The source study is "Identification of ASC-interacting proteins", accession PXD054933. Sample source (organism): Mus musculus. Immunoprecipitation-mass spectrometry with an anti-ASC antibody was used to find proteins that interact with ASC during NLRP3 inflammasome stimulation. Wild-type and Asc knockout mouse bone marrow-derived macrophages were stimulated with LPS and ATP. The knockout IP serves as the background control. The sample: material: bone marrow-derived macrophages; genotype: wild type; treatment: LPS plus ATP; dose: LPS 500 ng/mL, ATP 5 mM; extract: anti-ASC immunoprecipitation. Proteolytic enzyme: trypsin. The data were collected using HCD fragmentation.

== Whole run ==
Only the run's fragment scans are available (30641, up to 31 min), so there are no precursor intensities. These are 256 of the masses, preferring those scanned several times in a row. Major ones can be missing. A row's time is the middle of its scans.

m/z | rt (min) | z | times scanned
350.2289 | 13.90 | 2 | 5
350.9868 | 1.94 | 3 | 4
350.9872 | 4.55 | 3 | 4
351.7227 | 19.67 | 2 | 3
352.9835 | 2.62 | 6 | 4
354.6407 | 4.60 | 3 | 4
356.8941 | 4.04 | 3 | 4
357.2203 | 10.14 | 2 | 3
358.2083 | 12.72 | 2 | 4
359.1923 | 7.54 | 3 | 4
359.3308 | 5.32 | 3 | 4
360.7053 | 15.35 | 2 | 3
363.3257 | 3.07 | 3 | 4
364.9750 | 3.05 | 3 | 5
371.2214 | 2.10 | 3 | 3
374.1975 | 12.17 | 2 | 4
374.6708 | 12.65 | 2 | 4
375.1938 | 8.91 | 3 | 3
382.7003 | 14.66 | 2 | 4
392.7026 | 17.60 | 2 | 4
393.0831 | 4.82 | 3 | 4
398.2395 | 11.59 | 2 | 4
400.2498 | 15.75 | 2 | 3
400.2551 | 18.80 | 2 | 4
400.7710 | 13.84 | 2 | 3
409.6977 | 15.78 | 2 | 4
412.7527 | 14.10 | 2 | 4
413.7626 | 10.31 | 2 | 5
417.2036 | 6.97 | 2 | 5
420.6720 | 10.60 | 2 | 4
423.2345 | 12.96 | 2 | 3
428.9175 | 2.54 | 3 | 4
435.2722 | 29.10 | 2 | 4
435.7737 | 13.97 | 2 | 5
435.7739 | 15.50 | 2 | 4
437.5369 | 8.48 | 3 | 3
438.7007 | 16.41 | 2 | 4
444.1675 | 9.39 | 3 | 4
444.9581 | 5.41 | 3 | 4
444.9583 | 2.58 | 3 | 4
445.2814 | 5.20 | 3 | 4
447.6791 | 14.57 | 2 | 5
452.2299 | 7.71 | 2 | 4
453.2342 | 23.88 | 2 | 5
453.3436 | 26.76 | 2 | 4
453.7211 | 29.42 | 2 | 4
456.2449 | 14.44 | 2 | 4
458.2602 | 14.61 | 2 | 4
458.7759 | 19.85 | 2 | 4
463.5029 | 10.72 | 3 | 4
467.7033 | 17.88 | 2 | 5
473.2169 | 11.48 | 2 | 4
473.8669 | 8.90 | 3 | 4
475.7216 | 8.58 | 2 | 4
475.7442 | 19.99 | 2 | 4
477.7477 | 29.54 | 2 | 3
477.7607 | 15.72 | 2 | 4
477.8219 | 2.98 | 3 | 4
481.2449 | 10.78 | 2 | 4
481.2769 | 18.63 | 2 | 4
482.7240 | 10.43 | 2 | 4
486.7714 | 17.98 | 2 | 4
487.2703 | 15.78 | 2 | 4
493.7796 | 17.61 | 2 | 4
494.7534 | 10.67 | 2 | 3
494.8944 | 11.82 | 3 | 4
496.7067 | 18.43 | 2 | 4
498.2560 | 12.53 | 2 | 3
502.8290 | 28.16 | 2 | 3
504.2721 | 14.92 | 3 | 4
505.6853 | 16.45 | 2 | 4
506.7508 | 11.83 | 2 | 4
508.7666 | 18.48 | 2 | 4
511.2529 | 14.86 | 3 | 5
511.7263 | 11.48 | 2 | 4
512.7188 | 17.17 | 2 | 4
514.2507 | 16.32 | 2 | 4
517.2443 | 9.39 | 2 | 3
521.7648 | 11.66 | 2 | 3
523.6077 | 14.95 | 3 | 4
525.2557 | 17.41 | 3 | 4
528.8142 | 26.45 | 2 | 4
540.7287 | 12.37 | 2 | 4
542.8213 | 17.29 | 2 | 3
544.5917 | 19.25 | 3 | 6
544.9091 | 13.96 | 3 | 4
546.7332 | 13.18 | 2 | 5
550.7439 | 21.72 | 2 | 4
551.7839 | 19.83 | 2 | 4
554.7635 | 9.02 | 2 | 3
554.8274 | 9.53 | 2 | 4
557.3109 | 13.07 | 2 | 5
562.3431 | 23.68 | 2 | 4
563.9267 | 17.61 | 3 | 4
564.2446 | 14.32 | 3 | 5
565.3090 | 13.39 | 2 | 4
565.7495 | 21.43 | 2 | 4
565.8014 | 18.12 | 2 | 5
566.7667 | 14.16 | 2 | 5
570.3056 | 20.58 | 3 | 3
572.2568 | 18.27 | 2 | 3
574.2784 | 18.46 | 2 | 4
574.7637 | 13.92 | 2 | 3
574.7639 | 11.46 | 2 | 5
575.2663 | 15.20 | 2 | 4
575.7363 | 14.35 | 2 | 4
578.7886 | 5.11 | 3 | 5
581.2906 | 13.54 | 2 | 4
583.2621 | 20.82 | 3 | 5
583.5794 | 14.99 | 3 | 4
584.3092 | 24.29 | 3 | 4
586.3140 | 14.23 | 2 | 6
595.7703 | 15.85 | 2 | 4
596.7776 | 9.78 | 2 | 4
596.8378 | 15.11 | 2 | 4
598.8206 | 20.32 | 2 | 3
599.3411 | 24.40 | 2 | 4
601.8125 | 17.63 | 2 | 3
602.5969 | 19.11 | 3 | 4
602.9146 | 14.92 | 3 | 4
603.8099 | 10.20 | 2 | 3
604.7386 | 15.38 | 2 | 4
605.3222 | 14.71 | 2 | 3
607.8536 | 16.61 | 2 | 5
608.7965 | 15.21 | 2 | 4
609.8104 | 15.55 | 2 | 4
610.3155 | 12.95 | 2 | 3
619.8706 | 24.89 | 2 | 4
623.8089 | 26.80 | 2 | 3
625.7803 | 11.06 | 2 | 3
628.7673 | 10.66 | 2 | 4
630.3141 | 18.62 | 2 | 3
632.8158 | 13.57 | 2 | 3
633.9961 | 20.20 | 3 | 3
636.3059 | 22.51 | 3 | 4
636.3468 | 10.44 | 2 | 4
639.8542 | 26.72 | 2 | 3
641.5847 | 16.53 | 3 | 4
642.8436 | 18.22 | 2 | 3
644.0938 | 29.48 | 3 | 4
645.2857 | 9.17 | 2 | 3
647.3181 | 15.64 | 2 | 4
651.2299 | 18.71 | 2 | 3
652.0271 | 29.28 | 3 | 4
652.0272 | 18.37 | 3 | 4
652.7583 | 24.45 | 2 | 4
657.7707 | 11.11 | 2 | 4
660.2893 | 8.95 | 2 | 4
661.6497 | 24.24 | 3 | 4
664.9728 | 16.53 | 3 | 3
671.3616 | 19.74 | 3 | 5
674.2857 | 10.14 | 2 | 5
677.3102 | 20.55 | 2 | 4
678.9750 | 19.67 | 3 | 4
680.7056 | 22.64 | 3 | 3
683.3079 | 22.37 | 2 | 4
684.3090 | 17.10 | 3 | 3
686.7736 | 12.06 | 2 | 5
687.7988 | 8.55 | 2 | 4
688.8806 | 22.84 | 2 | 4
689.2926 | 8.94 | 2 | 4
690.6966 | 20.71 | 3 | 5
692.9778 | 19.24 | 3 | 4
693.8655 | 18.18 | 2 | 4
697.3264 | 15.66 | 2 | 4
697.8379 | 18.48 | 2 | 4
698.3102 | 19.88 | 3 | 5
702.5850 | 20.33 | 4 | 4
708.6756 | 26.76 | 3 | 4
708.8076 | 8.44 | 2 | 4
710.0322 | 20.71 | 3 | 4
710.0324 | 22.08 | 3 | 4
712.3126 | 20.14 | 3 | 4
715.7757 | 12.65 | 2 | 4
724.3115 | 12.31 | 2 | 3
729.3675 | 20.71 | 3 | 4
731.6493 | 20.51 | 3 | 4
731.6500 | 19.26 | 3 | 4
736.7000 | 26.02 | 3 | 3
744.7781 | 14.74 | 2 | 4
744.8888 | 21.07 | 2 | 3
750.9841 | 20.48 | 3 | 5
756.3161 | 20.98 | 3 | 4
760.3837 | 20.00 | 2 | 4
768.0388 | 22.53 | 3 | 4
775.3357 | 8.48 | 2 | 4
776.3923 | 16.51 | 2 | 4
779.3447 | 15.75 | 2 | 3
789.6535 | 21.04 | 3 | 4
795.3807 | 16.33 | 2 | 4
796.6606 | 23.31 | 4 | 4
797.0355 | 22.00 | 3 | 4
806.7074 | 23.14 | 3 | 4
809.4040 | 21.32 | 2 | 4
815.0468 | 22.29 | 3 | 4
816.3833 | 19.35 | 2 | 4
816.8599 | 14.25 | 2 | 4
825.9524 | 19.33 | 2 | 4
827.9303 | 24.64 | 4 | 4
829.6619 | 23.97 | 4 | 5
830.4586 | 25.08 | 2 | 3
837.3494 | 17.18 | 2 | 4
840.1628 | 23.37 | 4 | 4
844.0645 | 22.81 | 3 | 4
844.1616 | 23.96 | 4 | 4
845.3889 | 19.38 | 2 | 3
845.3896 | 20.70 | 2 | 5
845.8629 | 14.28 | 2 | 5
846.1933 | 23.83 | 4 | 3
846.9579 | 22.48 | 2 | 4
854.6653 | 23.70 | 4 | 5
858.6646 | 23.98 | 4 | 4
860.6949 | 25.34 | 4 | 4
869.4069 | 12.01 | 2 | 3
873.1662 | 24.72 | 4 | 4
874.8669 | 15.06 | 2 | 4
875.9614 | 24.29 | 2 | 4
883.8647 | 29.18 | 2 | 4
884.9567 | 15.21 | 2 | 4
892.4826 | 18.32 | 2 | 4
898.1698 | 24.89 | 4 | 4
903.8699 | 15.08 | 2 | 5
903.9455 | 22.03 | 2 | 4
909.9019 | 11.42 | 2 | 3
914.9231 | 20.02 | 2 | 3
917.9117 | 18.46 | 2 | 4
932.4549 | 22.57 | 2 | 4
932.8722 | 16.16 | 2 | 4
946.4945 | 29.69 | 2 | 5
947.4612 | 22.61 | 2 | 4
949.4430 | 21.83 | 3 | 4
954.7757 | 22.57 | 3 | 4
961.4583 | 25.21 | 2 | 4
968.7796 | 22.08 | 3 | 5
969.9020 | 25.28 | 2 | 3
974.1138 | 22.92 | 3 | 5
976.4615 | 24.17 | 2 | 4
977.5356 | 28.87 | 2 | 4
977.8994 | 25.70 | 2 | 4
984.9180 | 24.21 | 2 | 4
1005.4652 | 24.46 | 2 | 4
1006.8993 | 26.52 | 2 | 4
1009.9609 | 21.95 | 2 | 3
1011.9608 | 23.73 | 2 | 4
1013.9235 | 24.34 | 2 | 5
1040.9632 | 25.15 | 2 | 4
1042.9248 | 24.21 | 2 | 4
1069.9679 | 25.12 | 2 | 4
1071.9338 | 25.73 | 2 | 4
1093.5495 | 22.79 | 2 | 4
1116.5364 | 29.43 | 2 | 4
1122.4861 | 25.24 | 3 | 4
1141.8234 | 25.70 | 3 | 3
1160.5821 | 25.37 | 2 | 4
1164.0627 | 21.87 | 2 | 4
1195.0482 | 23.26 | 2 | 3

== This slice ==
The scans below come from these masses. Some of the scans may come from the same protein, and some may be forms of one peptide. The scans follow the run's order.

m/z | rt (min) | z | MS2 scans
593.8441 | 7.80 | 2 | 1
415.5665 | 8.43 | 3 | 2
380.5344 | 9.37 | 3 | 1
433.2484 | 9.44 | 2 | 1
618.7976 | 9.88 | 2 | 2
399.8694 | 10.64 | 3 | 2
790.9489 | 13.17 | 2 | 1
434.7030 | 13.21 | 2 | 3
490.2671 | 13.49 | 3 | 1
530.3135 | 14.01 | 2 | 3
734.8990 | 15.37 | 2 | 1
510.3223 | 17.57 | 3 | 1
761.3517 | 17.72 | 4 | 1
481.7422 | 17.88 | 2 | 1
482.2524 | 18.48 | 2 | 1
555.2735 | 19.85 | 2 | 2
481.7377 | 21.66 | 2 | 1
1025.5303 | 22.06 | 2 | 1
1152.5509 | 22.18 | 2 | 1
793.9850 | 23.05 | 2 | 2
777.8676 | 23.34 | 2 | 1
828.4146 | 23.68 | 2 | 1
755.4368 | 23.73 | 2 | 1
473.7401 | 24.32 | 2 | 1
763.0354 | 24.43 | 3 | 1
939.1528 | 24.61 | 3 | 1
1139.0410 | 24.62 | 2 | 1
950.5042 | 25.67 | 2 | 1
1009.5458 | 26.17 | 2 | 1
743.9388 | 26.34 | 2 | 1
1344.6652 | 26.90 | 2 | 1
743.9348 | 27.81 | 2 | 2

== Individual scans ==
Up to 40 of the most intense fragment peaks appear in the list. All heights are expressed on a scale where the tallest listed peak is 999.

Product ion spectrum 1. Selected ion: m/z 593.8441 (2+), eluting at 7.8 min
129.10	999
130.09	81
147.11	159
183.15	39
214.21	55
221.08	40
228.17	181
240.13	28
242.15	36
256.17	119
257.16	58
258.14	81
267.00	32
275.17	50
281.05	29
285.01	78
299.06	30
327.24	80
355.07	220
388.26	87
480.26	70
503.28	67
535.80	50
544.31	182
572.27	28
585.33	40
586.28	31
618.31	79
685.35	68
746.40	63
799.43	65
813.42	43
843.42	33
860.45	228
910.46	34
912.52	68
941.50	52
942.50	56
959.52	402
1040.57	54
Peptide candidates:
  VKVNKDDIQK - 0.99
Assigned peaks:
* 129.10 = y1-H2O
* 959.52 = y8
* 860.45 = y7
* 544.31 = y9++
* 228.17 = b2
* 147.11 = y1
* 388.26 = y3
* 130.09 = y1-NH3
* 258.14 = y2-NH3
* 327.24 = b3
* 618.31 = y5
* 480.26 = y8++
* 912.52 = b8
* 503.28 = y4
* 799.43 = b7
* 746.40 = y6
* 257.16 = y2-H2O
* 942.50 = y8-H2O 13C
* 1040.57 = b9
* 941.50 = y8-H2O
* 535.80 = y9-NH3++
* 275.17 = y2
* 585.33 = prec-NH3++
* 242.15 = internal IQ
* 843.42 = y7-NH3

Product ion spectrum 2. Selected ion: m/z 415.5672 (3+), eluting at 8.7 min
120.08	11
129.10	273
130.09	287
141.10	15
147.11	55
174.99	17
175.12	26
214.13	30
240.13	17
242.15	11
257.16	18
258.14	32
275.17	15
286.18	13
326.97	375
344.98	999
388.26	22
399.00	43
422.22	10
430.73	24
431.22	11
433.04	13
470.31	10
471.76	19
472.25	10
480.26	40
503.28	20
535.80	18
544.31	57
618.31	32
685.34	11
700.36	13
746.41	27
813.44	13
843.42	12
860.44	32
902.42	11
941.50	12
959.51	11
Relative to scan 1, this peptide measures about 58.01 Da heavier. The peaks in common include that scan's y2, y3, y4, y5, y6, y7, y8 and y8++. Shifted by that mass: scan 1's b2 to 286.18.
Peptide candidates:
  VK[+58.0055]VNKDDIQK - 0.50
  [+58.0055]-VKVNKDDIQK - 0.05
The peaks do not settle the modification site.
Assigned peaks (best match):
* 130.09 = y1-NH3
* 129.10 = y1-H2O
* 147.11 = y1
* 480.26 = y8++
* 618.31 = y5
* 860.44 = y7
* 258.14 = y2-NH3
* 746.41 = y6
* 430.73 = y7++
* 388.26 = y3
* 503.28 = y4
* 471.76 = y8-NH3++
* 257.16 = y2-H2O
* 275.17 = y2
* 286.18 = b2
* 941.50 = y8-H2O
* 843.42 = y7-NH3
* 959.51 = y8
* 422.22 = y7-NH3++

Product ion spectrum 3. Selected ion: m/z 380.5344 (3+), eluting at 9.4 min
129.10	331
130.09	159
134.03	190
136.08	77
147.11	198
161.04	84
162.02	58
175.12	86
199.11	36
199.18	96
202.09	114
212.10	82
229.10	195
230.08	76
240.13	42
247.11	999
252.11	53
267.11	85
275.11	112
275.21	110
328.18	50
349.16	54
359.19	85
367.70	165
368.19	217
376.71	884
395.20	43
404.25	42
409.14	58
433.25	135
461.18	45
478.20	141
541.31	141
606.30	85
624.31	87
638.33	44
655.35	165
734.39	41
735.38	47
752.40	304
Peptide candidates:
  C[+58.0055]IIPNHEKK - 0.90
Assigned peaks:
* 247.11 = a2
* 376.71 = y6++
* 129.10 = y1-H2O
* 752.40 = y6
* 368.19 = y6-NH3++
* 147.11 = y1
* 134.03 = a1
* 367.70 = y6-H2O++
* 655.35 = y5
* 130.09 = y1-NH3
* 478.20 = internal PNHE
* 541.31 = y4
* 433.25 = y7++
* 275.11 = b2
* 275.21 = y2
* 267.11 = internal HE
* 606.30 = internal PNHEK
* 212.10 = internal PN
* 349.16 = internal PNH
* 252.11 = internal NH
* 328.18 = y5++
* 735.38 = y6-NH3
* 638.33 = y5-NH3
* 395.20 = internal HEK
* 404.25 = y3
* 734.39 = y6-H2O

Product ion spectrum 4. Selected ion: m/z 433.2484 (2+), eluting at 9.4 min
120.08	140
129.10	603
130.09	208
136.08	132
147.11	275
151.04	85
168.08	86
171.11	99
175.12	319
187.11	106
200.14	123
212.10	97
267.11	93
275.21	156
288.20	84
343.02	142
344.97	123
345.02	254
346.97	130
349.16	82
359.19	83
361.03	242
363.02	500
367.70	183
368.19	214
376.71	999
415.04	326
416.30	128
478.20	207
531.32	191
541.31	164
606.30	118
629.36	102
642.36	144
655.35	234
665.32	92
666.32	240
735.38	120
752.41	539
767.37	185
Compared with scan 3, the neutral mass is about 274.10 Da lighter. The peaks in common include that scan's y1, y2, y4, y5, y6 and y6++.
Peptide candidates:
  IPNHEKK - 0.99
Assigned peaks:
* 376.71 = y6++
* 129.10 = y1-H2O
* 752.41 = y6
* 147.11 = y1
* 655.35 = y5
* 368.19 = y6-NH3++
* 130.09 = y1-NH3
* 478.20 = internal PNHE
* 367.70 = y6-H2O++
* 541.31 = y4
* 275.21 = y2
* 735.38 = y6-NH3
* 606.30 = internal PNHEK
* 349.16 = internal PNH

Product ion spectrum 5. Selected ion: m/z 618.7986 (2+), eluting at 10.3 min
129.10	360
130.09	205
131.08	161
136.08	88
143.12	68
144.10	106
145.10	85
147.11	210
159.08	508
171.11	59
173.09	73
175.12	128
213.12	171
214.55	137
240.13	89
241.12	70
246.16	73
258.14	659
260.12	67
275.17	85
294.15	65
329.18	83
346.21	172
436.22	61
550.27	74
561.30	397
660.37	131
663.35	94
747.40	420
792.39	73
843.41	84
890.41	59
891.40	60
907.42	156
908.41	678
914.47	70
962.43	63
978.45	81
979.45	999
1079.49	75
Peptide candidates:
  TGVAC[+58.0055]SVSQAQK - 0.90
Assigned peaks:
* 979.45 = y9
* 908.41 = y8
* 258.14 = b3
* 159.08 = b2
* 747.40 = y7
* 561.30 = y5
* 129.10 = y1-H2O
* 147.11 = y1
* 130.09 = y1-NH3
* 346.21 = y3
* 131.08 = a2
* 660.37 = y6
* 240.13 = b3-H2O
* 275.17 = y2
* 329.18 = b4
* 143.12 = internal VA-CO
* 962.43 = b10
* 890.41 = y8-H2O
* 171.11 = internal VA
Looks chimeric with: SATADEINAAM[+15.9949]K (2+), giving b3 260.12, y2 294.15, y4 436.22, y5 550.27, y6 663.35, y7 792.39, y8 907.42, y9 978.45

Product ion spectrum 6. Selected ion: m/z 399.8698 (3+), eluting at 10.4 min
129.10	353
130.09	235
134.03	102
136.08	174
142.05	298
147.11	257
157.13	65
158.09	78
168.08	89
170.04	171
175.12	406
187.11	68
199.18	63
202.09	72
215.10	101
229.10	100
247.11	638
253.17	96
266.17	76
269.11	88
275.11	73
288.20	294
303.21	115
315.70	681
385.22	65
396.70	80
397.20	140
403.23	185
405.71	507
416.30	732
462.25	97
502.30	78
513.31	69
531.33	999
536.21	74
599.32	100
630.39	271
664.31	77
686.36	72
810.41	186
Peptide candidates:
  C[+58.0055]IIPNHEK[+58.0055]K - 0.35
Assigned peaks:
* 247.11 = a2
* 405.71 = y6++
* 129.10 = y1-H2O
* 147.11 = y1
* 130.09 = y1-NH3
* 810.41 = y6
* 397.20 = y6-NH3++
* 134.03 = a1
* 599.32 = y4
* 462.25 = internal IPNH
* 396.70 = y6-H2O++
* 664.31 = internal PNHEK[+58.0055]
* 275.11 = b2

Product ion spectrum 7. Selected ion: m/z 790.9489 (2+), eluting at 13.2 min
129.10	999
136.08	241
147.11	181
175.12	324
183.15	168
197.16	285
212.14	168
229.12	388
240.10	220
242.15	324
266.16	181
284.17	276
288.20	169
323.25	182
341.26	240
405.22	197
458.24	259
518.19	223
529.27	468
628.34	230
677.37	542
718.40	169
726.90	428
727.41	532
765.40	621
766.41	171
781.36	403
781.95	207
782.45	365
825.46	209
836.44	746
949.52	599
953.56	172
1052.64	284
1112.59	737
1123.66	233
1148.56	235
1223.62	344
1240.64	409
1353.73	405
Peptide candidates:
  KVIQYLAHVASSHK - 0.99
Assigned peaks:
* 129.10 = y1-H2O
* 836.44 = y8
* 1112.59 = y10
* 765.40 = y7
* 949.52 = y9
* 677.37 = y12++
* 529.27 = y5
* 726.90 = y13++
* 1240.64 = y11
* 1353.73 = y12
* 782.45 = prec-H2O++ 13C
* 1223.62 = y11-NH3
* 242.15 = internal IQ
* 1052.64 = b9
* 284.17 = y2
* 458.24 = y4
* 136.08 = imm Y
* 341.26 = b3
* 1123.66 = b10
* 628.34 = y6
* 781.95 = prec-H2O++
* 405.22 = internal IQY
* 323.25 = b3-H2O
* 147.11 = y1
* 266.16 = y2-H2O
* 953.56 = b8

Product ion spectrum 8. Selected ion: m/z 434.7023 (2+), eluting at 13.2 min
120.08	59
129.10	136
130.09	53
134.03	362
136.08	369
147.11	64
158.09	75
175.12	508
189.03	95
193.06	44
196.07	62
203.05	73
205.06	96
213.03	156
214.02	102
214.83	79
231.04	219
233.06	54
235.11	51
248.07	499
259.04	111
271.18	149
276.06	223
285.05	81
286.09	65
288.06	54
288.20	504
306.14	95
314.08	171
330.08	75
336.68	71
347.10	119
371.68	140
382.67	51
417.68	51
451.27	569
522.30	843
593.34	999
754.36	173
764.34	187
Peptide candidates:
  NC[+58.0055]AAYLR - 0.90
Assigned peaks:
* 593.34 = y5
* 522.30 = y4
* 451.27 = y3
* 175.12 = y1
* 288.20 = y2
* 248.07 = a2
* 136.08 = imm Y
* 276.06 = b2
* 754.36 = y6
* 271.18 = y2-NH3
* 347.10 = b3
* 259.04 = b2-NH3
* 205.06 = internal C[+58.0055]A-CO
* 306.14 = internal AAY
* 158.09 = y1-NH3
* 330.08 = b3-NH3
* 233.06 = internal C[+58.0055]A
* 235.11 = internal AY

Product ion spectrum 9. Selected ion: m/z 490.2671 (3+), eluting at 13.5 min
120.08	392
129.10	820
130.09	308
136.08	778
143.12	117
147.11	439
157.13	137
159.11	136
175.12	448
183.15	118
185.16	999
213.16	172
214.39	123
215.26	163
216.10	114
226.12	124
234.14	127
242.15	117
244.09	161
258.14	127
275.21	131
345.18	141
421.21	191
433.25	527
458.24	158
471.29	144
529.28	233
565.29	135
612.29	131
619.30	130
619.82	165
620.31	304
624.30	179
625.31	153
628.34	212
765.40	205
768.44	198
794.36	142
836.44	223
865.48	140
Peptide candidates: not identified

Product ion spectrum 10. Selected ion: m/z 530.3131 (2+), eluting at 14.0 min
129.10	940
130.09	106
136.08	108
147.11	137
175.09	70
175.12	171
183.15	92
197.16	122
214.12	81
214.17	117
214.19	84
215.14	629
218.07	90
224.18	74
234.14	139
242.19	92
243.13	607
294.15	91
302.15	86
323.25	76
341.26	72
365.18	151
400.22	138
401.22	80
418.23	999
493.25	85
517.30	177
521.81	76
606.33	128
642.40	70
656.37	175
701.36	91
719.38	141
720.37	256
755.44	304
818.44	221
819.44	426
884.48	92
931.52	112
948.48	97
Peptide candidates:
  KLVW[+15.9949]VPSSK - 0.90
Assigned peaks:
* 418.23 = y4
* 129.10 = y1-H2O
* 818.44 = y7
* 517.30 = y5
* 719.38 = y6
* 234.14 = y2
* 400.22 = y4-H2O
* 147.11 = y1
* 931.52 = y8
* 130.09 = y1-NH3
* 242.19 = b2
* 701.36 = y6-H2O
* 214.19 = a2
* 401.22 = internal VW[+15.9949]V
* 323.25 = b3-H2O
* 521.81 = prec-NH3++
* 224.18 = b2-H2O
* 341.26 = b3
* 642.40 = b5

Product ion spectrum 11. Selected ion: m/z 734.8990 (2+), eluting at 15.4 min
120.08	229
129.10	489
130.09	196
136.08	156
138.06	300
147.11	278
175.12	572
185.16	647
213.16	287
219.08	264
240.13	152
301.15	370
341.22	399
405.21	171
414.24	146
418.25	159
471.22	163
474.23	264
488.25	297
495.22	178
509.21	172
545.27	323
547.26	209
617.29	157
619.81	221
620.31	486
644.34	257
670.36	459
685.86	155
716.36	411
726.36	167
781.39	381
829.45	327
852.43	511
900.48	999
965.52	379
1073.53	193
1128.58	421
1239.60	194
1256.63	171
Peptide candidates:
  VIQYLAHVASSH[+15.9949]K - 0.70
Assigned peaks:
* 185.16 = a2
* 852.43 = y8
* 129.10 = y1-H2O
* 620.31 = y11-NH3++
* 1128.58 = y10
* 341.22 = b3
* 781.39 = y7
* 965.52 = y9
* 545.27 = y5
* 213.16 = b2
* 147.11 = y1
* 474.23 = y4
* 644.34 = y6
* 619.81 = y11-H2O++
* 130.09 = y1-NH3
* 1239.60 = y11-NH3
* 405.21 = internal IQY
* 1256.63 = y11
* 136.08 = imm Y

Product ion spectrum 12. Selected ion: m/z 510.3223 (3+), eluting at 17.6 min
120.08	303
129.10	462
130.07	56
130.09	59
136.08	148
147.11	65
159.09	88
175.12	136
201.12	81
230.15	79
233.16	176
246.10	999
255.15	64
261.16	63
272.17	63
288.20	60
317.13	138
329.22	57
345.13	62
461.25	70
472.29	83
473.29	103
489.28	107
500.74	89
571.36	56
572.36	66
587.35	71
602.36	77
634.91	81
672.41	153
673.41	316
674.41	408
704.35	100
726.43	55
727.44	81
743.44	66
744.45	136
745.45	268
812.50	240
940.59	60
Peptide candidates:
  LFTKVKPLLNSIR - 0.99
Assigned peaks:
* 120.08 = imm F
* 812.50 = y7
* 233.16 = a2
* 175.12 = y1
* 489.28 = y4
* 472.29 = b4-H2O
* 634.91 = y11++
* 602.36 = y5
* 261.16 = b2
* 940.59 = y8
* 288.20 = y2
* 329.22 = internal TKV
* 571.36 = b5-H2O

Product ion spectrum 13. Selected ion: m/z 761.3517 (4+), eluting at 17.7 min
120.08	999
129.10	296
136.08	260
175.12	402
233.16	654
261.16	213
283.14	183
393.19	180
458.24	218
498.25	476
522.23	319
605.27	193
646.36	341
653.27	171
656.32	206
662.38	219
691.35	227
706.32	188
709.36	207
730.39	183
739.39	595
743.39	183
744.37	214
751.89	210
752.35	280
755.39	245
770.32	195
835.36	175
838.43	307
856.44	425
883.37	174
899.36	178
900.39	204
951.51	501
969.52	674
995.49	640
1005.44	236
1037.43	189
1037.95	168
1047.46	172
Peptide candidates:
  FLSNGHVTIPGQQDKDMFQETM[+15.9949]EAM[+15.9949]R - 0.55
  FLSNGHVTIPGQQDKDM[+15.9949]FQETMEAM[+15.9949]R - 0.35
The peaks do not settle the modification site.
Assigned peaks (best match):
* 120.08 = imm F
* 969.52 = b9
* 233.16 = a2
* 951.51 = b9-H2O
* 856.44 = b8
* 175.12 = y1
* 522.23 = y4
* 838.43 = b8-H2O
* 755.39 = b7
* 1005.44 = y17-CH4SO++
* 458.24 = y4-CH4SO
* 261.16 = b2
* 656.32 = b6
* 770.32 = y6
* 605.27 = y5-CH4SO
* 1037.43 = y17++
* 706.32 = y6-CH4SO
* 283.14 = internal PGQ
* 393.19 = y3
* 899.36 = y7
* 835.36 = y7-CH4SO
* 653.27 = y10++

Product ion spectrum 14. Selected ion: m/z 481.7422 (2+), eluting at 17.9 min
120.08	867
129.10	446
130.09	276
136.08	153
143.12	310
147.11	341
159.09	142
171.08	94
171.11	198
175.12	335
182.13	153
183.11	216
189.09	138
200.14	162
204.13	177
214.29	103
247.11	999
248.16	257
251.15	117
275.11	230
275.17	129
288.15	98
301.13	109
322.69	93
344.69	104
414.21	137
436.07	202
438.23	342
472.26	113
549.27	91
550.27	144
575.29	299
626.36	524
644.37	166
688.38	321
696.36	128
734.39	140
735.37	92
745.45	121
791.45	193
Peptide candidates:
  C[+58.0055]IIHYAGK - 0.90
Assigned peaks:
* 247.11 = a2
* 129.10 = y1-H2O
* 438.23 = y4
* 147.11 = y1
* 688.38 = y6
* 575.29 = y5
* 130.09 = y1-NH3
* 275.11 = b2
* 204.13 = y2
* 136.08 = imm Y
* 414.21 = internal IHY
* 275.17 = y3
* 344.69 = y6++
* 288.15 = y5++

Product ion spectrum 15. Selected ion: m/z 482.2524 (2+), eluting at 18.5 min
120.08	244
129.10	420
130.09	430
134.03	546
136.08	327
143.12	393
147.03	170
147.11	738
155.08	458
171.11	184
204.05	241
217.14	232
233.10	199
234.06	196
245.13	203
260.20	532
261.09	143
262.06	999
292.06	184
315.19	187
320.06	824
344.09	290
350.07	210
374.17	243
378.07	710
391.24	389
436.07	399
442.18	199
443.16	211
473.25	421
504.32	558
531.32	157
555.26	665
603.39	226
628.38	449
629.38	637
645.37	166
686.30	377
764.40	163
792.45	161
Peptide candidates:
  QAC[+58.0055]VLMIK - 0.90
Assigned peaks:
* 147.11 = y1
* 555.26 = b5-H2O
* 504.32 = y4
* 260.20 = y2
* 130.09 = y1-NH3
* 473.25 = prec-H2O++
* 129.10 = y1-H2O
* 391.24 = y3
* 686.30 = b6-H2O
* 344.09 = b3-NH3
* 374.17 = internal C[+58.0055]VL
* 603.39 = y5
* 443.16 = b4-NH3
* 442.18 = b4-H2O
* 764.40 = y6

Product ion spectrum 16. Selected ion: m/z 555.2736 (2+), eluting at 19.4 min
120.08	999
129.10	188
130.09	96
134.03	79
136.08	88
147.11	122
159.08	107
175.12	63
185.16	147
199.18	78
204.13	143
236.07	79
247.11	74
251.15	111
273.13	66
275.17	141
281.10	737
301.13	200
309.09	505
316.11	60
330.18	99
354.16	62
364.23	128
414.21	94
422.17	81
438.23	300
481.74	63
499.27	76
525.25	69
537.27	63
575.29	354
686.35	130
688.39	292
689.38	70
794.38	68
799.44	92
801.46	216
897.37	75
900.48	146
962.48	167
Compared with scan 14, this peptide measures about 147.06 Da heavier. Recurring here: that scan's y1, y2, y3, y4, y5 and y6. Moved by the same mass: scan 14's b2 to 422.17 (b3 here).
Peptide candidates:
  FC[+58.0055]IIHYAGK - 0.90
Assigned peaks:
* 120.08 = imm F
* 281.10 = a2
* 309.09 = b2
* 575.29 = y5
* 438.23 = y4
* 688.39 = y6
* 801.46 = y7
* 301.13 = internal HY
* 129.10 = y1-H2O
* 962.48 = y8
* 204.13 = y2
* 275.17 = y3
* 364.23 = internal IIH
* 147.11 = y1
* 251.15 = internal IH
* 130.09 = y1-NH3
* 414.21 = internal IHY
* 136.08 = imm Y
* 422.17 = b3
* 525.25 = internal C[+58.0055]IIH
* 273.13 = internal HY-CO
* 481.74 = y8++

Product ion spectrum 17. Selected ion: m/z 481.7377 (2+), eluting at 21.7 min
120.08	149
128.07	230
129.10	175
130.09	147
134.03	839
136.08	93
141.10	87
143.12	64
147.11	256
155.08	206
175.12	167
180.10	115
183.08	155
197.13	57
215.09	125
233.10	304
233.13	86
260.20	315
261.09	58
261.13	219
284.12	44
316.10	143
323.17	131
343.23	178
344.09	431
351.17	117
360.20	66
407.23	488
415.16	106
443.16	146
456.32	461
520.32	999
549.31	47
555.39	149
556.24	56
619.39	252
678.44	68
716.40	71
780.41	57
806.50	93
Peptide candidates:
  [-17.0265]-QAC[+58.0055]VLM[+15.9949]IK - 0.90
Assigned peaks:
* 520.32 = y4
* 407.23 = y3
* 456.32 = y4-CH4SO
* 344.09 = b3
* 260.20 = y2
* 233.10 = internal C[+58.0055]V-CO
* 147.11 = y1
* 619.39 = y5
* 261.13 = internal LM[+15.9949]
* 155.08 = a2
* 343.23 = y3-CH4SO
* 129.10 = y1-H2O
* 183.08 = b2
* 555.39 = y5-CH4SO
* 130.09 = y1-NH3
* 443.16 = b4
* 316.10 = a3
* 415.16 = a4
* 233.13 = internal LM[+15.9949]-CO
* 716.40 = y6-CH4SO
* 360.20 = internal VLM[+15.9949]
* 261.09 = internal C[+58.0055]V
* 780.41 = y6
* 556.24 = b5

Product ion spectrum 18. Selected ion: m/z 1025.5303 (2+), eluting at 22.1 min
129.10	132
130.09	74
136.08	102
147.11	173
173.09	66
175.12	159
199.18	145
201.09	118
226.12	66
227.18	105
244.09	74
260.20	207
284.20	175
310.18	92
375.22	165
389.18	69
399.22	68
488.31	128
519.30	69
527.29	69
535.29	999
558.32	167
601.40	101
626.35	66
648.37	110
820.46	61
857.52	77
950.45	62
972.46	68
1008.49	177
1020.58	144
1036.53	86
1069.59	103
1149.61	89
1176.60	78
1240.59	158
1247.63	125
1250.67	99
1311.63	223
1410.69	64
Peptide candidates:
  IIGLDQVAGM[+15.9949]SETALP[+15.9949]GAFK - 0.50
Assigned peaks:
* 535.29 = y5
* 1311.63 = y13
* 284.20 = b3
* 147.11 = y1
* 1240.59 = y12
* 199.18 = a2
* 129.10 = y1-H2O
* 1247.63 = y13-CH4SO
* 648.37 = y6
* 227.18 = b2
* 1036.53 = y10
* 244.09 = internal DQ
* 130.09 = y1-NH3
* 389.18 = internal P[+15.9949]GAF
* 399.22 = internal IGLD
* 173.09 = internal TA
* 1410.69 = y14
* 820.46 = y8

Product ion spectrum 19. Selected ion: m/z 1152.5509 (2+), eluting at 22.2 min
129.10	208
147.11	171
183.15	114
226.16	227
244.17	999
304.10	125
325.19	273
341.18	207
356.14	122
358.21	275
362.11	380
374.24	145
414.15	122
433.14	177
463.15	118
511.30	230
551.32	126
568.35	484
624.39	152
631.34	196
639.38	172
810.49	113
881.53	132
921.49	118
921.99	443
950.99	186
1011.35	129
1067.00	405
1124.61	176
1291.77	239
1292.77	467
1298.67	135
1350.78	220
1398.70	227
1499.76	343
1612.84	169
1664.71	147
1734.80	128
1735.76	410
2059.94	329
Peptide candidates:
  VEDM[+15.9949]AELTC[+58.0055]LNEASVLHNLK selected as M+1 - 0.90
Assigned peaks:
* 1499.76 = y13
* 511.30 = y4
* 1398.70 = y12
* 129.10 = y1-H2O
* 1124.61 = y10
* 147.11 = y1
* 1612.84 = y14
* 624.39 = y5
* 374.24 = y3
* 881.53 = y8
* 810.49 = y7

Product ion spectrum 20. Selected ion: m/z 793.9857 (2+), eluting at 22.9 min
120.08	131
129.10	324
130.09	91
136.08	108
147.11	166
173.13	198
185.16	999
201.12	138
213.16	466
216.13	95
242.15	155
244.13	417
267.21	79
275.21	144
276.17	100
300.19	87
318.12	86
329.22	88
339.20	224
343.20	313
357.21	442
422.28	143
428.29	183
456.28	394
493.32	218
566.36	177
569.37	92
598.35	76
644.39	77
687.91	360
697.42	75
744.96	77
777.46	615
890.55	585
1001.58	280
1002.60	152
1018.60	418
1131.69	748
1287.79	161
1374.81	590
Peptide candidates:
  VISGVLQLGNIAFKK - 0.99
Assigned peaks:
* 185.16 = a2
* 1131.69 = y10
* 777.46 = y7
* 1374.81 = y13
* 890.55 = y8
* 213.16 = b2
* 357.21 = b4
* 1018.60 = y9
* 244.13 = internal SGV
* 456.28 = b5
* 687.91 = y13++
* 129.10 = y1-H2O
* 1001.58 = y9-NH3
* 339.20 = b4-H2O
* 493.32 = y4
* 173.13 = internal IS-CO
* 428.29 = a5
* 147.11 = y1
* 1287.79 = y12
* 242.15 = internal LQ
* 275.21 = y2
* 422.28 = y3
* 201.12 = internal IS
* 120.08 = imm F
* 276.17 = internal FK
* 569.37 = b6
* 130.09 = y1-NH3
* 329.22 = a4
* 300.19 = b3
* 644.39 = y12++
* 697.42 = b7

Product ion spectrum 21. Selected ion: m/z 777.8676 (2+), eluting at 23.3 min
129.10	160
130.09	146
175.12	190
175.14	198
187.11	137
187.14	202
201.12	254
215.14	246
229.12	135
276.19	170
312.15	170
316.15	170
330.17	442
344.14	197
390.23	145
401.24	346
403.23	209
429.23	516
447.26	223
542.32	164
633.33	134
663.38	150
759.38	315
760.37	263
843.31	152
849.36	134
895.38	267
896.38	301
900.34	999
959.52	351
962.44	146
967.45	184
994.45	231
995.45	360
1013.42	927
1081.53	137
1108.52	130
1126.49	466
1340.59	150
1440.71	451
Peptide candidates:
  ITDVIIGFQAC[+58.0055]C[+58.0055]R - 0.90
Assigned peaks:
* 900.34 = y7
* 1013.42 = y8
* 429.23 = b4
* 1126.49 = y9
* 330.17 = b3
* 401.24 = a4
* 215.14 = b2
* 187.14 = a2
* 175.12 = y1
* 316.15 = internal TDV
* 312.15 = b3-H2O
* 542.32 = b5
* 843.31 = y6
* 1340.59 = y11

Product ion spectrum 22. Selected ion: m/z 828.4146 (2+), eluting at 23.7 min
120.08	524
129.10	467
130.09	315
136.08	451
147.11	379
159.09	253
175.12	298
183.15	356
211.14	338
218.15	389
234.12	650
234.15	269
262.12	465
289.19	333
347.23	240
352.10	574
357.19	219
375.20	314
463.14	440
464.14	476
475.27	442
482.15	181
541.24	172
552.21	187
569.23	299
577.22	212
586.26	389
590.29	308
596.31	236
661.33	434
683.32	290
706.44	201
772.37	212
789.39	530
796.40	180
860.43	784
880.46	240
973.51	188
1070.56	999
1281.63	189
Peptide candidates:
  NFINN[-17.0265]PLAQADWAAK - 0.35
  NFIN[-17.0265]NPLAQADWAAK - 0.35
The peaks do not settle the modification site.
Assigned peaks (best match):
* 1070.56 = y10
* 860.43 = y8
* 234.12 = a2
* 789.39 = y7
* 120.08 = imm F
* 129.10 = y1-H2O
* 262.12 = b2
* 475.27 = y4
* 661.33 = y6
* 218.15 = y2
* 586.26 = b5
* 147.11 = y1
* 183.15 = internal PL-CO
* 211.14 = internal PL
* 289.19 = y3
* 130.09 = y1-NH3
* 375.20 = b3
* 590.29 = y5
* 569.23 = b5-NH3
* 683.32 = b6
* 159.09 = imm W
* 596.31 = internal PLAQAD
* 357.19 = b3-H2O
* 772.37 = y7-NH3
* 1281.63 = y12
* 973.51 = y9
* 796.40 = b7

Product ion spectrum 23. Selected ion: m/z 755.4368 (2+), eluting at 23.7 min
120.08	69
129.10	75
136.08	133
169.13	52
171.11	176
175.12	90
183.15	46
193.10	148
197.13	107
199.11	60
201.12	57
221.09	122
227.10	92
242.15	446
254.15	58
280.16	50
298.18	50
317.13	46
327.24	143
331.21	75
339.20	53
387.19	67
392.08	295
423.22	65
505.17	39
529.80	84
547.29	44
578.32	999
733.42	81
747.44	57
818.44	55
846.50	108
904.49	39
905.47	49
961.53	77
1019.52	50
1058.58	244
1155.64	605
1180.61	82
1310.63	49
Peptide candidates:
  LGALPPDISTLGSLR - 0.99
Assigned peaks:
* 578.32 = y11++
* 1155.64 = y11
* 242.15 = b3
* 1058.58 = y10
* 171.11 = b2
* 846.50 = y8
* 175.12 = y1
* 529.80 = y10++
* 733.42 = y7
* 961.53 = y9
* 423.22 = internal LPPD
* 201.12 = internal IS
* 339.20 = internal GALP

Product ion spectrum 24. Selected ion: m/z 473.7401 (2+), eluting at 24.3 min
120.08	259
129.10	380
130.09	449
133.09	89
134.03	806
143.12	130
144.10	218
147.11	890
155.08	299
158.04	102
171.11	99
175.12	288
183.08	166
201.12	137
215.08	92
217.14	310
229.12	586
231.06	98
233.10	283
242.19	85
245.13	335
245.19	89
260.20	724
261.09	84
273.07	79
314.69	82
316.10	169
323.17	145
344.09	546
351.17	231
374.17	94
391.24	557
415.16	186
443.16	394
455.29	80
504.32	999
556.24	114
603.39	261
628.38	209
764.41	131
Relative to scan 17, the neutral mass is about 16.00 Da lighter. Shared peaks include scan 17's b2, b3, b4, b5, y1 and y2. Shifted by that mass: that scan's y3 to 391.24, y4 to 504.32, y5 to 603.39, y6 to 764.41.
Peptide candidates:
  [-17.0265]-QAC[+58.0055]VLMIK - 0.90
Assigned peaks:
* 504.32 = y4
* 147.11 = y1
* 260.20 = y2
* 391.24 = y3
* 344.09 = b3
* 130.09 = y1-NH3
* 443.16 = b4
* 129.10 = y1-H2O
* 245.13 = internal LM
* 217.14 = internal LM-CO
* 155.08 = a2
* 233.10 = internal C[+58.0055]V-CO
* 603.39 = y5
* 415.16 = a4
* 316.10 = a3
* 183.08 = b2
* 764.41 = y6
* 556.24 = b5
* 374.17 = internal C[+58.0055]VL
* 242.19 = y2-H2O
* 261.09 = internal C[+58.0055]V

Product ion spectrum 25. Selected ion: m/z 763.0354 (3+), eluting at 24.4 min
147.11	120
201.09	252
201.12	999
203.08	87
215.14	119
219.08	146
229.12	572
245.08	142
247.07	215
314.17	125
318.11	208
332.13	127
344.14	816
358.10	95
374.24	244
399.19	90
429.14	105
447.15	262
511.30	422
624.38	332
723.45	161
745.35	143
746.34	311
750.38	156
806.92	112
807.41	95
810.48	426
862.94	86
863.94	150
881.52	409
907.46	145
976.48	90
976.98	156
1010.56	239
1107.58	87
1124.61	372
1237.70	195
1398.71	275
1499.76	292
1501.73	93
Peptide candidates:
  VEDMAELTC[+58.0055]LNEASVLHNLK - 0.90
Assigned peaks:
* 201.12 = a2
* 344.14 = b3
* 229.12 = b2
* 810.48 = y7
* 511.30 = y4
* 881.52 = y8
* 1124.61 = y10
* 624.38 = y5
* 1499.76 = y13
* 1398.71 = y12
* 447.15 = internal EDMA
* 201.09 = internal AE
* 374.24 = y3
* 1010.56 = y9
* 247.07 = internal DM
* 318.11 = internal DMA
* 1237.70 = y11
* 723.45 = y6
* 750.38 = y13++
* 219.08 = internal DM-CO
* 245.08 = internal ED
* 332.13 = internal MAE
* 314.17 = internal AEL
* 147.11 = y1
* 215.14 = internal LT
* 806.92 = y14++
* 203.08 = internal MA
* 1107.58 = y10-NH3
* 862.94 = y15-NH3++

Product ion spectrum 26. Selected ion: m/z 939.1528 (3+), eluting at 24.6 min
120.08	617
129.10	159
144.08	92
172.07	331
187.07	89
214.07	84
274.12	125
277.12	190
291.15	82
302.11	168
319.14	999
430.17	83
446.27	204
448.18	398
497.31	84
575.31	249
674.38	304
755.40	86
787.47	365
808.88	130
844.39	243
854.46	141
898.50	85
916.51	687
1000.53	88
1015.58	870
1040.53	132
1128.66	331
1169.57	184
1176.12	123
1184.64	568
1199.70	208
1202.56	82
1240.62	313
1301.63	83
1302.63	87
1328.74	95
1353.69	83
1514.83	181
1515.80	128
Peptide candidates:
  NGFEPASLKEEVGEEAIVELVENGKK - 0.99
Assigned peaks:
* 319.14 = b3
* 1015.58 = y9
* 916.51 = y8
* 120.08 = imm F
* 1184.64 = y22++
* 448.18 = b4
* 787.47 = y7
* 172.07 = b2
* 1128.66 = y10
* 674.38 = y6
* 575.31 = y5
* 844.39 = b16++
* 1199.70 = y11
* 446.27 = y4
* 277.12 = internal FE
* 302.11 = b3-NH3
* 129.10 = y1-H2O
* 808.88 = b15++
* 1176.12 = y22-NH3++
* 1328.74 = y12
* 144.08 = a2
* 187.07 = internal GE
* 1000.53 = y18++
* 1302.63 = b12 13C
* 898.50 = y8-H2O
* 497.31 = internal PASLK
* 430.17 = b4-H2O
* 1301.63 = b12
* 1202.56 = b11
* 291.15 = a3

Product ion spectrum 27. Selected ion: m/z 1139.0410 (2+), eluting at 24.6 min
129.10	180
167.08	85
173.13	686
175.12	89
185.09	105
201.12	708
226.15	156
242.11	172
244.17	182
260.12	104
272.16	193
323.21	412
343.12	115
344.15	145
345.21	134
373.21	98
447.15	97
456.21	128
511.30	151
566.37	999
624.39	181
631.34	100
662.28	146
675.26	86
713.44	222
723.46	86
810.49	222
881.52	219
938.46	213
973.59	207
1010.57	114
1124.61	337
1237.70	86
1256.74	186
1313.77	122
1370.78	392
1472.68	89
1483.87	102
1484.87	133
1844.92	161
Peptide candidates:
  VEDMAELTC[+47.9847]LNEASVLHNLK - 0.40
Assigned peaks:
* 201.12 = a2
* 1124.61 = y10
* 810.49 = y7
* 881.52 = y8
* 624.39 = y5
* 129.10 = y1-H2O
* 511.30 = y4
* 344.15 = b3
* 1010.57 = y9
* 447.15 = internal EDMA
* 723.46 = y6
* 675.26 = b6
* 1237.70 = y11

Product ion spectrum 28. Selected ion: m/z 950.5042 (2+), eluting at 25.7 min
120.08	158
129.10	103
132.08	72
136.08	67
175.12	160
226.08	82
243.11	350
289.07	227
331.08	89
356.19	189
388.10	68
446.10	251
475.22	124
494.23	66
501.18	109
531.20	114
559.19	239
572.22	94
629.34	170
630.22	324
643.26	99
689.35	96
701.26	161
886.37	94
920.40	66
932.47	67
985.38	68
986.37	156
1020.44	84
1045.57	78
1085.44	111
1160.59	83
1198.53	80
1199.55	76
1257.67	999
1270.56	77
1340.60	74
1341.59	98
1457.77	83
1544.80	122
Peptide candidates:
  NQLSSLPPYIC[+58.0055]QLPLR - 0.90
Assigned peaks:
* 1257.67 = y10
* 243.11 = b2
* 356.19 = b3
* 629.34 = y10++
* 175.12 = y1
* 1544.80 = y13
* 1457.77 = y12
* 1160.59 = y9
* 226.08 = b2-NH3
* 136.08 = imm Y

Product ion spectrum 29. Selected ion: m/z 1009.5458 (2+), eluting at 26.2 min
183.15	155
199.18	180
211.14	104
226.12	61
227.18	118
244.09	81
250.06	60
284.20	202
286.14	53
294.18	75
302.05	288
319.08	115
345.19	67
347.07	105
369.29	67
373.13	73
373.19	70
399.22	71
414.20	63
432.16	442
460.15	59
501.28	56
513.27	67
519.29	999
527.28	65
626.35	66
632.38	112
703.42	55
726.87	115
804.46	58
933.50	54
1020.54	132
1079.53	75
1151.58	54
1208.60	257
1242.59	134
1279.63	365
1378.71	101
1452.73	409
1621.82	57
Peptide candidates:
  IIGLDQVAGMSETALPGAFK - 0.90
Assigned peaks:
* 519.29 = y5
* 1279.63 = y13
* 1208.60 = y12
* 284.20 = b3
* 199.18 = a2
* 183.15 = internal LP-CO
* 1020.54 = y10
* 227.18 = b2
* 632.38 = y6
* 211.14 = internal LP
* 1378.71 = y14
* 244.09 = internal DQ
* 294.18 = y2
* 399.22 = internal IGLD
* 373.19 = internal PGAF
* 414.20 = internal GLDQ
* 226.12 = internal PGA
* 804.46 = y8
* 703.42 = y7
* 933.50 = y9
* 1151.58 = y11
* 286.14 = internal GLD

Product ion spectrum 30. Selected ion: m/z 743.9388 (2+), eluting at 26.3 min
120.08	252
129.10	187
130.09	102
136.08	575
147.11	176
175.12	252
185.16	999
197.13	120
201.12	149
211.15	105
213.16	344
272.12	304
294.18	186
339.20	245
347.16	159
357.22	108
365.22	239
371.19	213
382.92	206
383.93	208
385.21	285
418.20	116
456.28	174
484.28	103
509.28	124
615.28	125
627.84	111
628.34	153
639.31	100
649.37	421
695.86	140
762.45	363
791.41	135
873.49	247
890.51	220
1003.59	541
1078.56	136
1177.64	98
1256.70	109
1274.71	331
Compared with scan 20, the neutral mass is about 100.09 Da lighter. The peaks in common include that scan's b2 and y1. Shifted by that mass: that scan's y13 to 1274.71 (y12 here).
Peptide candidates:
  VIS[+27.9949]GVLQLGNIAFK - 0.70
Assigned peaks:
* 185.16 = a2
* 1003.59 = y9
* 649.37 = y6
* 762.45 = y7
* 213.16 = b2
* 1274.71 = y12
* 272.12 = internal S[+27.9949]GV
* 385.21 = b4
* 120.08 = imm F
* 873.49 = y8-NH3
* 365.22 = y3
* 890.51 = y8
* 129.10 = y1-H2O
* 294.18 = y2
* 147.11 = y1
* 456.28 = a5
* 1256.70 = y12-H2O
* 357.22 = a4
* 484.28 = b5
* 130.09 = y1-NH3

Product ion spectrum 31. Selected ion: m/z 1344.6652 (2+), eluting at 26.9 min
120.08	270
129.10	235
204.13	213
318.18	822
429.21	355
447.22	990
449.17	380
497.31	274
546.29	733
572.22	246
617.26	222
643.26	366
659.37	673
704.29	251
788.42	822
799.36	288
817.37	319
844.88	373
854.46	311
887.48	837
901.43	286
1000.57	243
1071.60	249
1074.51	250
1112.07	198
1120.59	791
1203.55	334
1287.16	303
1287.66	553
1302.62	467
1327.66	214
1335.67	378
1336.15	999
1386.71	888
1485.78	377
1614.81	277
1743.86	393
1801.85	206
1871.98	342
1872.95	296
Peptide candidates:
  N[+0.9840]GFEPASLKEEVGEEAIVELVENGK - 0.95
Assigned peaks:
* 1336.15 = prec-NH3++
* 447.22 = y4
* 1386.71 = y13
* 887.48 = y8
* 318.18 = y3
* 788.42 = y7
* 1120.59 = y21++
* 546.29 = y5
* 659.37 = y6
* 1287.66 = y24++ 13C
* 1302.62 = b12
* 1743.86 = y16
* 449.17 = b4
* 1335.67 = prec-H2O++
* 1485.78 = y14
* 844.88 = b16++
* 429.21 = y4-H2O
* 1871.98 = y17
* 1203.55 = b11
* 817.37 = b8
* 1287.16 = y24++
* 799.36 = b8-H2O
* 901.43 = b17++
* 1614.81 = y15
* 497.31 = internal PASLK
* 120.08 = imm F
* 704.29 = b7
* 1074.51 = b10
* 1071.60 = y10
* 1000.57 = y9
* 129.10 = y1-H2O
* 617.26 = b6
* 204.13 = y2
* 1801.85 = b17
* 1112.07 = y21-NH3++

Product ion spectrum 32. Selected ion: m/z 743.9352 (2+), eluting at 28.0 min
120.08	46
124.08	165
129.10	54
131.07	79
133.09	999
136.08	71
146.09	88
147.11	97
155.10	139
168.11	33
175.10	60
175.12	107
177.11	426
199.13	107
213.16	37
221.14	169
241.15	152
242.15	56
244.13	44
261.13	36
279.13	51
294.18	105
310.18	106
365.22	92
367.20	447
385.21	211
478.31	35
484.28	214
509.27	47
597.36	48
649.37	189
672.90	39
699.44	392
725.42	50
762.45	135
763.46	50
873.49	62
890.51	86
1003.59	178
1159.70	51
Peptide candidates:
  [+27.9949]-VISGVLQLGNIAFK - 0.90
Assigned peaks:
* 367.20 = b4-H2O
* 484.28 = b5
* 385.21 = b4
* 649.37 = y6
* 1003.59 = y9
* 241.15 = b2
* 762.45 = y7
* 310.18 = b3-H2O
* 294.18 = y2
* 147.11 = y1
* 365.22 = y3
* 890.51 = y8
* 873.49 = y8-NH3
* 242.15 = internal LQ
* 129.10 = y1-H2O
* 725.42 = b7
* 597.36 = b6
* 120.08 = imm F
* 244.13 = internal SGV
* 213.16 = a2

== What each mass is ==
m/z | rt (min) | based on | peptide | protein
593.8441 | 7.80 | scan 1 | VKVNKDDIQK | Myh9
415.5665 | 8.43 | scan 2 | VK[+58.0055]VNKDDIQK (uncertain) | Myh9, if the peptide is right
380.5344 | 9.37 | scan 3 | C[+58.0055]IIPNHEKK | Myh9
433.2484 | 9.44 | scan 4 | IPNHEKK | Myh9
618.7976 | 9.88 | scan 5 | TGVAC[+58.0055]SVSQAQK | Rpl9
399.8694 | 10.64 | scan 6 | C[+58.0055]IIPNHEK[+58.0055]K (only a guess) | Myh9, if the peptide is right
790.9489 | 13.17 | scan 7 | KVIQYLAHVASSHK | Myh9 (or a close relative)
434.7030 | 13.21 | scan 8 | NC[+58.0055]AAYLR | Myh9
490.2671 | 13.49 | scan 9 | unknown | -
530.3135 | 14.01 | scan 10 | KLVW[+15.9949]VPSSK | Myh9
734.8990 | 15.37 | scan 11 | VIQYLAHVASSH[+15.9949]K (uncertain) | Myh9 (or a close relative), if the peptide is right
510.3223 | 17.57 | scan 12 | LFTKVKPLLNSIR | Myh9
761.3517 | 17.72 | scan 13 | FLSNGHVTIPGQQDKDMFQETM[+15.9949]EAM[+15.9949]R (site uncertain) | Myh9
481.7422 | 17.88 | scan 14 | C[+58.0055]IIHYAGK | Myh9 (or a close relative)
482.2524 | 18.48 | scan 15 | QAC[+58.0055]VLMIK | Myh9
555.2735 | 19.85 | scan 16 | FC[+58.0055]IIHYAGK | Myh9 (or a close relative)
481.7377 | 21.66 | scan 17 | [-17.0265]-QAC[+58.0055]VLM[+15.9949]IK | Myh9
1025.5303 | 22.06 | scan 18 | IIGLDQVAGM[+15.9949]SETALP[+15.9949]GAFK (uncertain) | Myh9, if the peptide is right
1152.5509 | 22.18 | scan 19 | VEDM[+15.9949]AELTC[+58.0055]LNEASVLHNLK selected as M+1 | Myh9 (or a close relative)
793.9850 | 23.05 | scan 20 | VISGVLQLGNIAFKK | Myh9
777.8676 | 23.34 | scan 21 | ITDVIIGFQAC[+58.0055]C[+58.0055]R | Myh9
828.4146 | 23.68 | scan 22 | NFINN[-17.0265]PLAQADWAAK (only a guess) | Myh9, if the peptide is right
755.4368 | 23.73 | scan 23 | LGALPPDISTLGSLR | Lrch4
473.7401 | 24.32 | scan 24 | [-17.0265]-QAC[+58.0055]VLMIK | Myh9
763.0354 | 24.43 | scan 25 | VEDMAELTC[+58.0055]LNEASVLHNLK | Myh9 (or a close relative)
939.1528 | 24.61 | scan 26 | NGFEPASLKEEVGEEAIVELVENGKK | Myh9
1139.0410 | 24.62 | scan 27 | VEDMAELTC[+47.9847]LNEASVLHNLK (only a guess) | Myh9 (or a close relative), if the peptide is right
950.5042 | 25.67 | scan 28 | NQLSSLPPYIC[+58.0055]QLPLR | Lrch4
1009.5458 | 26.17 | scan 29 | IIGLDQVAGMSETALPGAFK | Myh9
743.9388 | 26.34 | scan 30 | VIS[+27.9949]GVLQLGNIAFK (uncertain) | Myh9, if the peptide is right
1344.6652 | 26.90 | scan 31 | N[+0.9840]GFEPASLKEEVGEEAIVELVENGK | Myh9
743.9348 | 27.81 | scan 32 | [+27.9949]-VISGVLQLGNIAFK | Myh9

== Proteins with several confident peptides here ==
- Scans 1, 3, 4, 7, 8, 10, 12, 13, 14, 15, 16, 17, 19, 20, 21, 24, 25, 26, 29, 31 and 32: 18 peptides of Myosin-9 (Myh9, Q8VDD5). These scans cover residues 30-74, 83-102, 186-199, 302-327, 342-356, 568-576, 618-637, 671-679, 738-745, 779-791, 815-821 and 830-842 of its 1960 residues. 4 of the peptides could also come from a close relative. Scans 2, 6, 11, 18, 22, 27 and 30 may belong here too.
- Scans 23 and 28: 2 peptides of Leucine-rich repeat and calponin homology domain-containing protein 4 (Lrch4, Q921G6). These scans cover residues 124-139 and 148-162 of its 680 residues.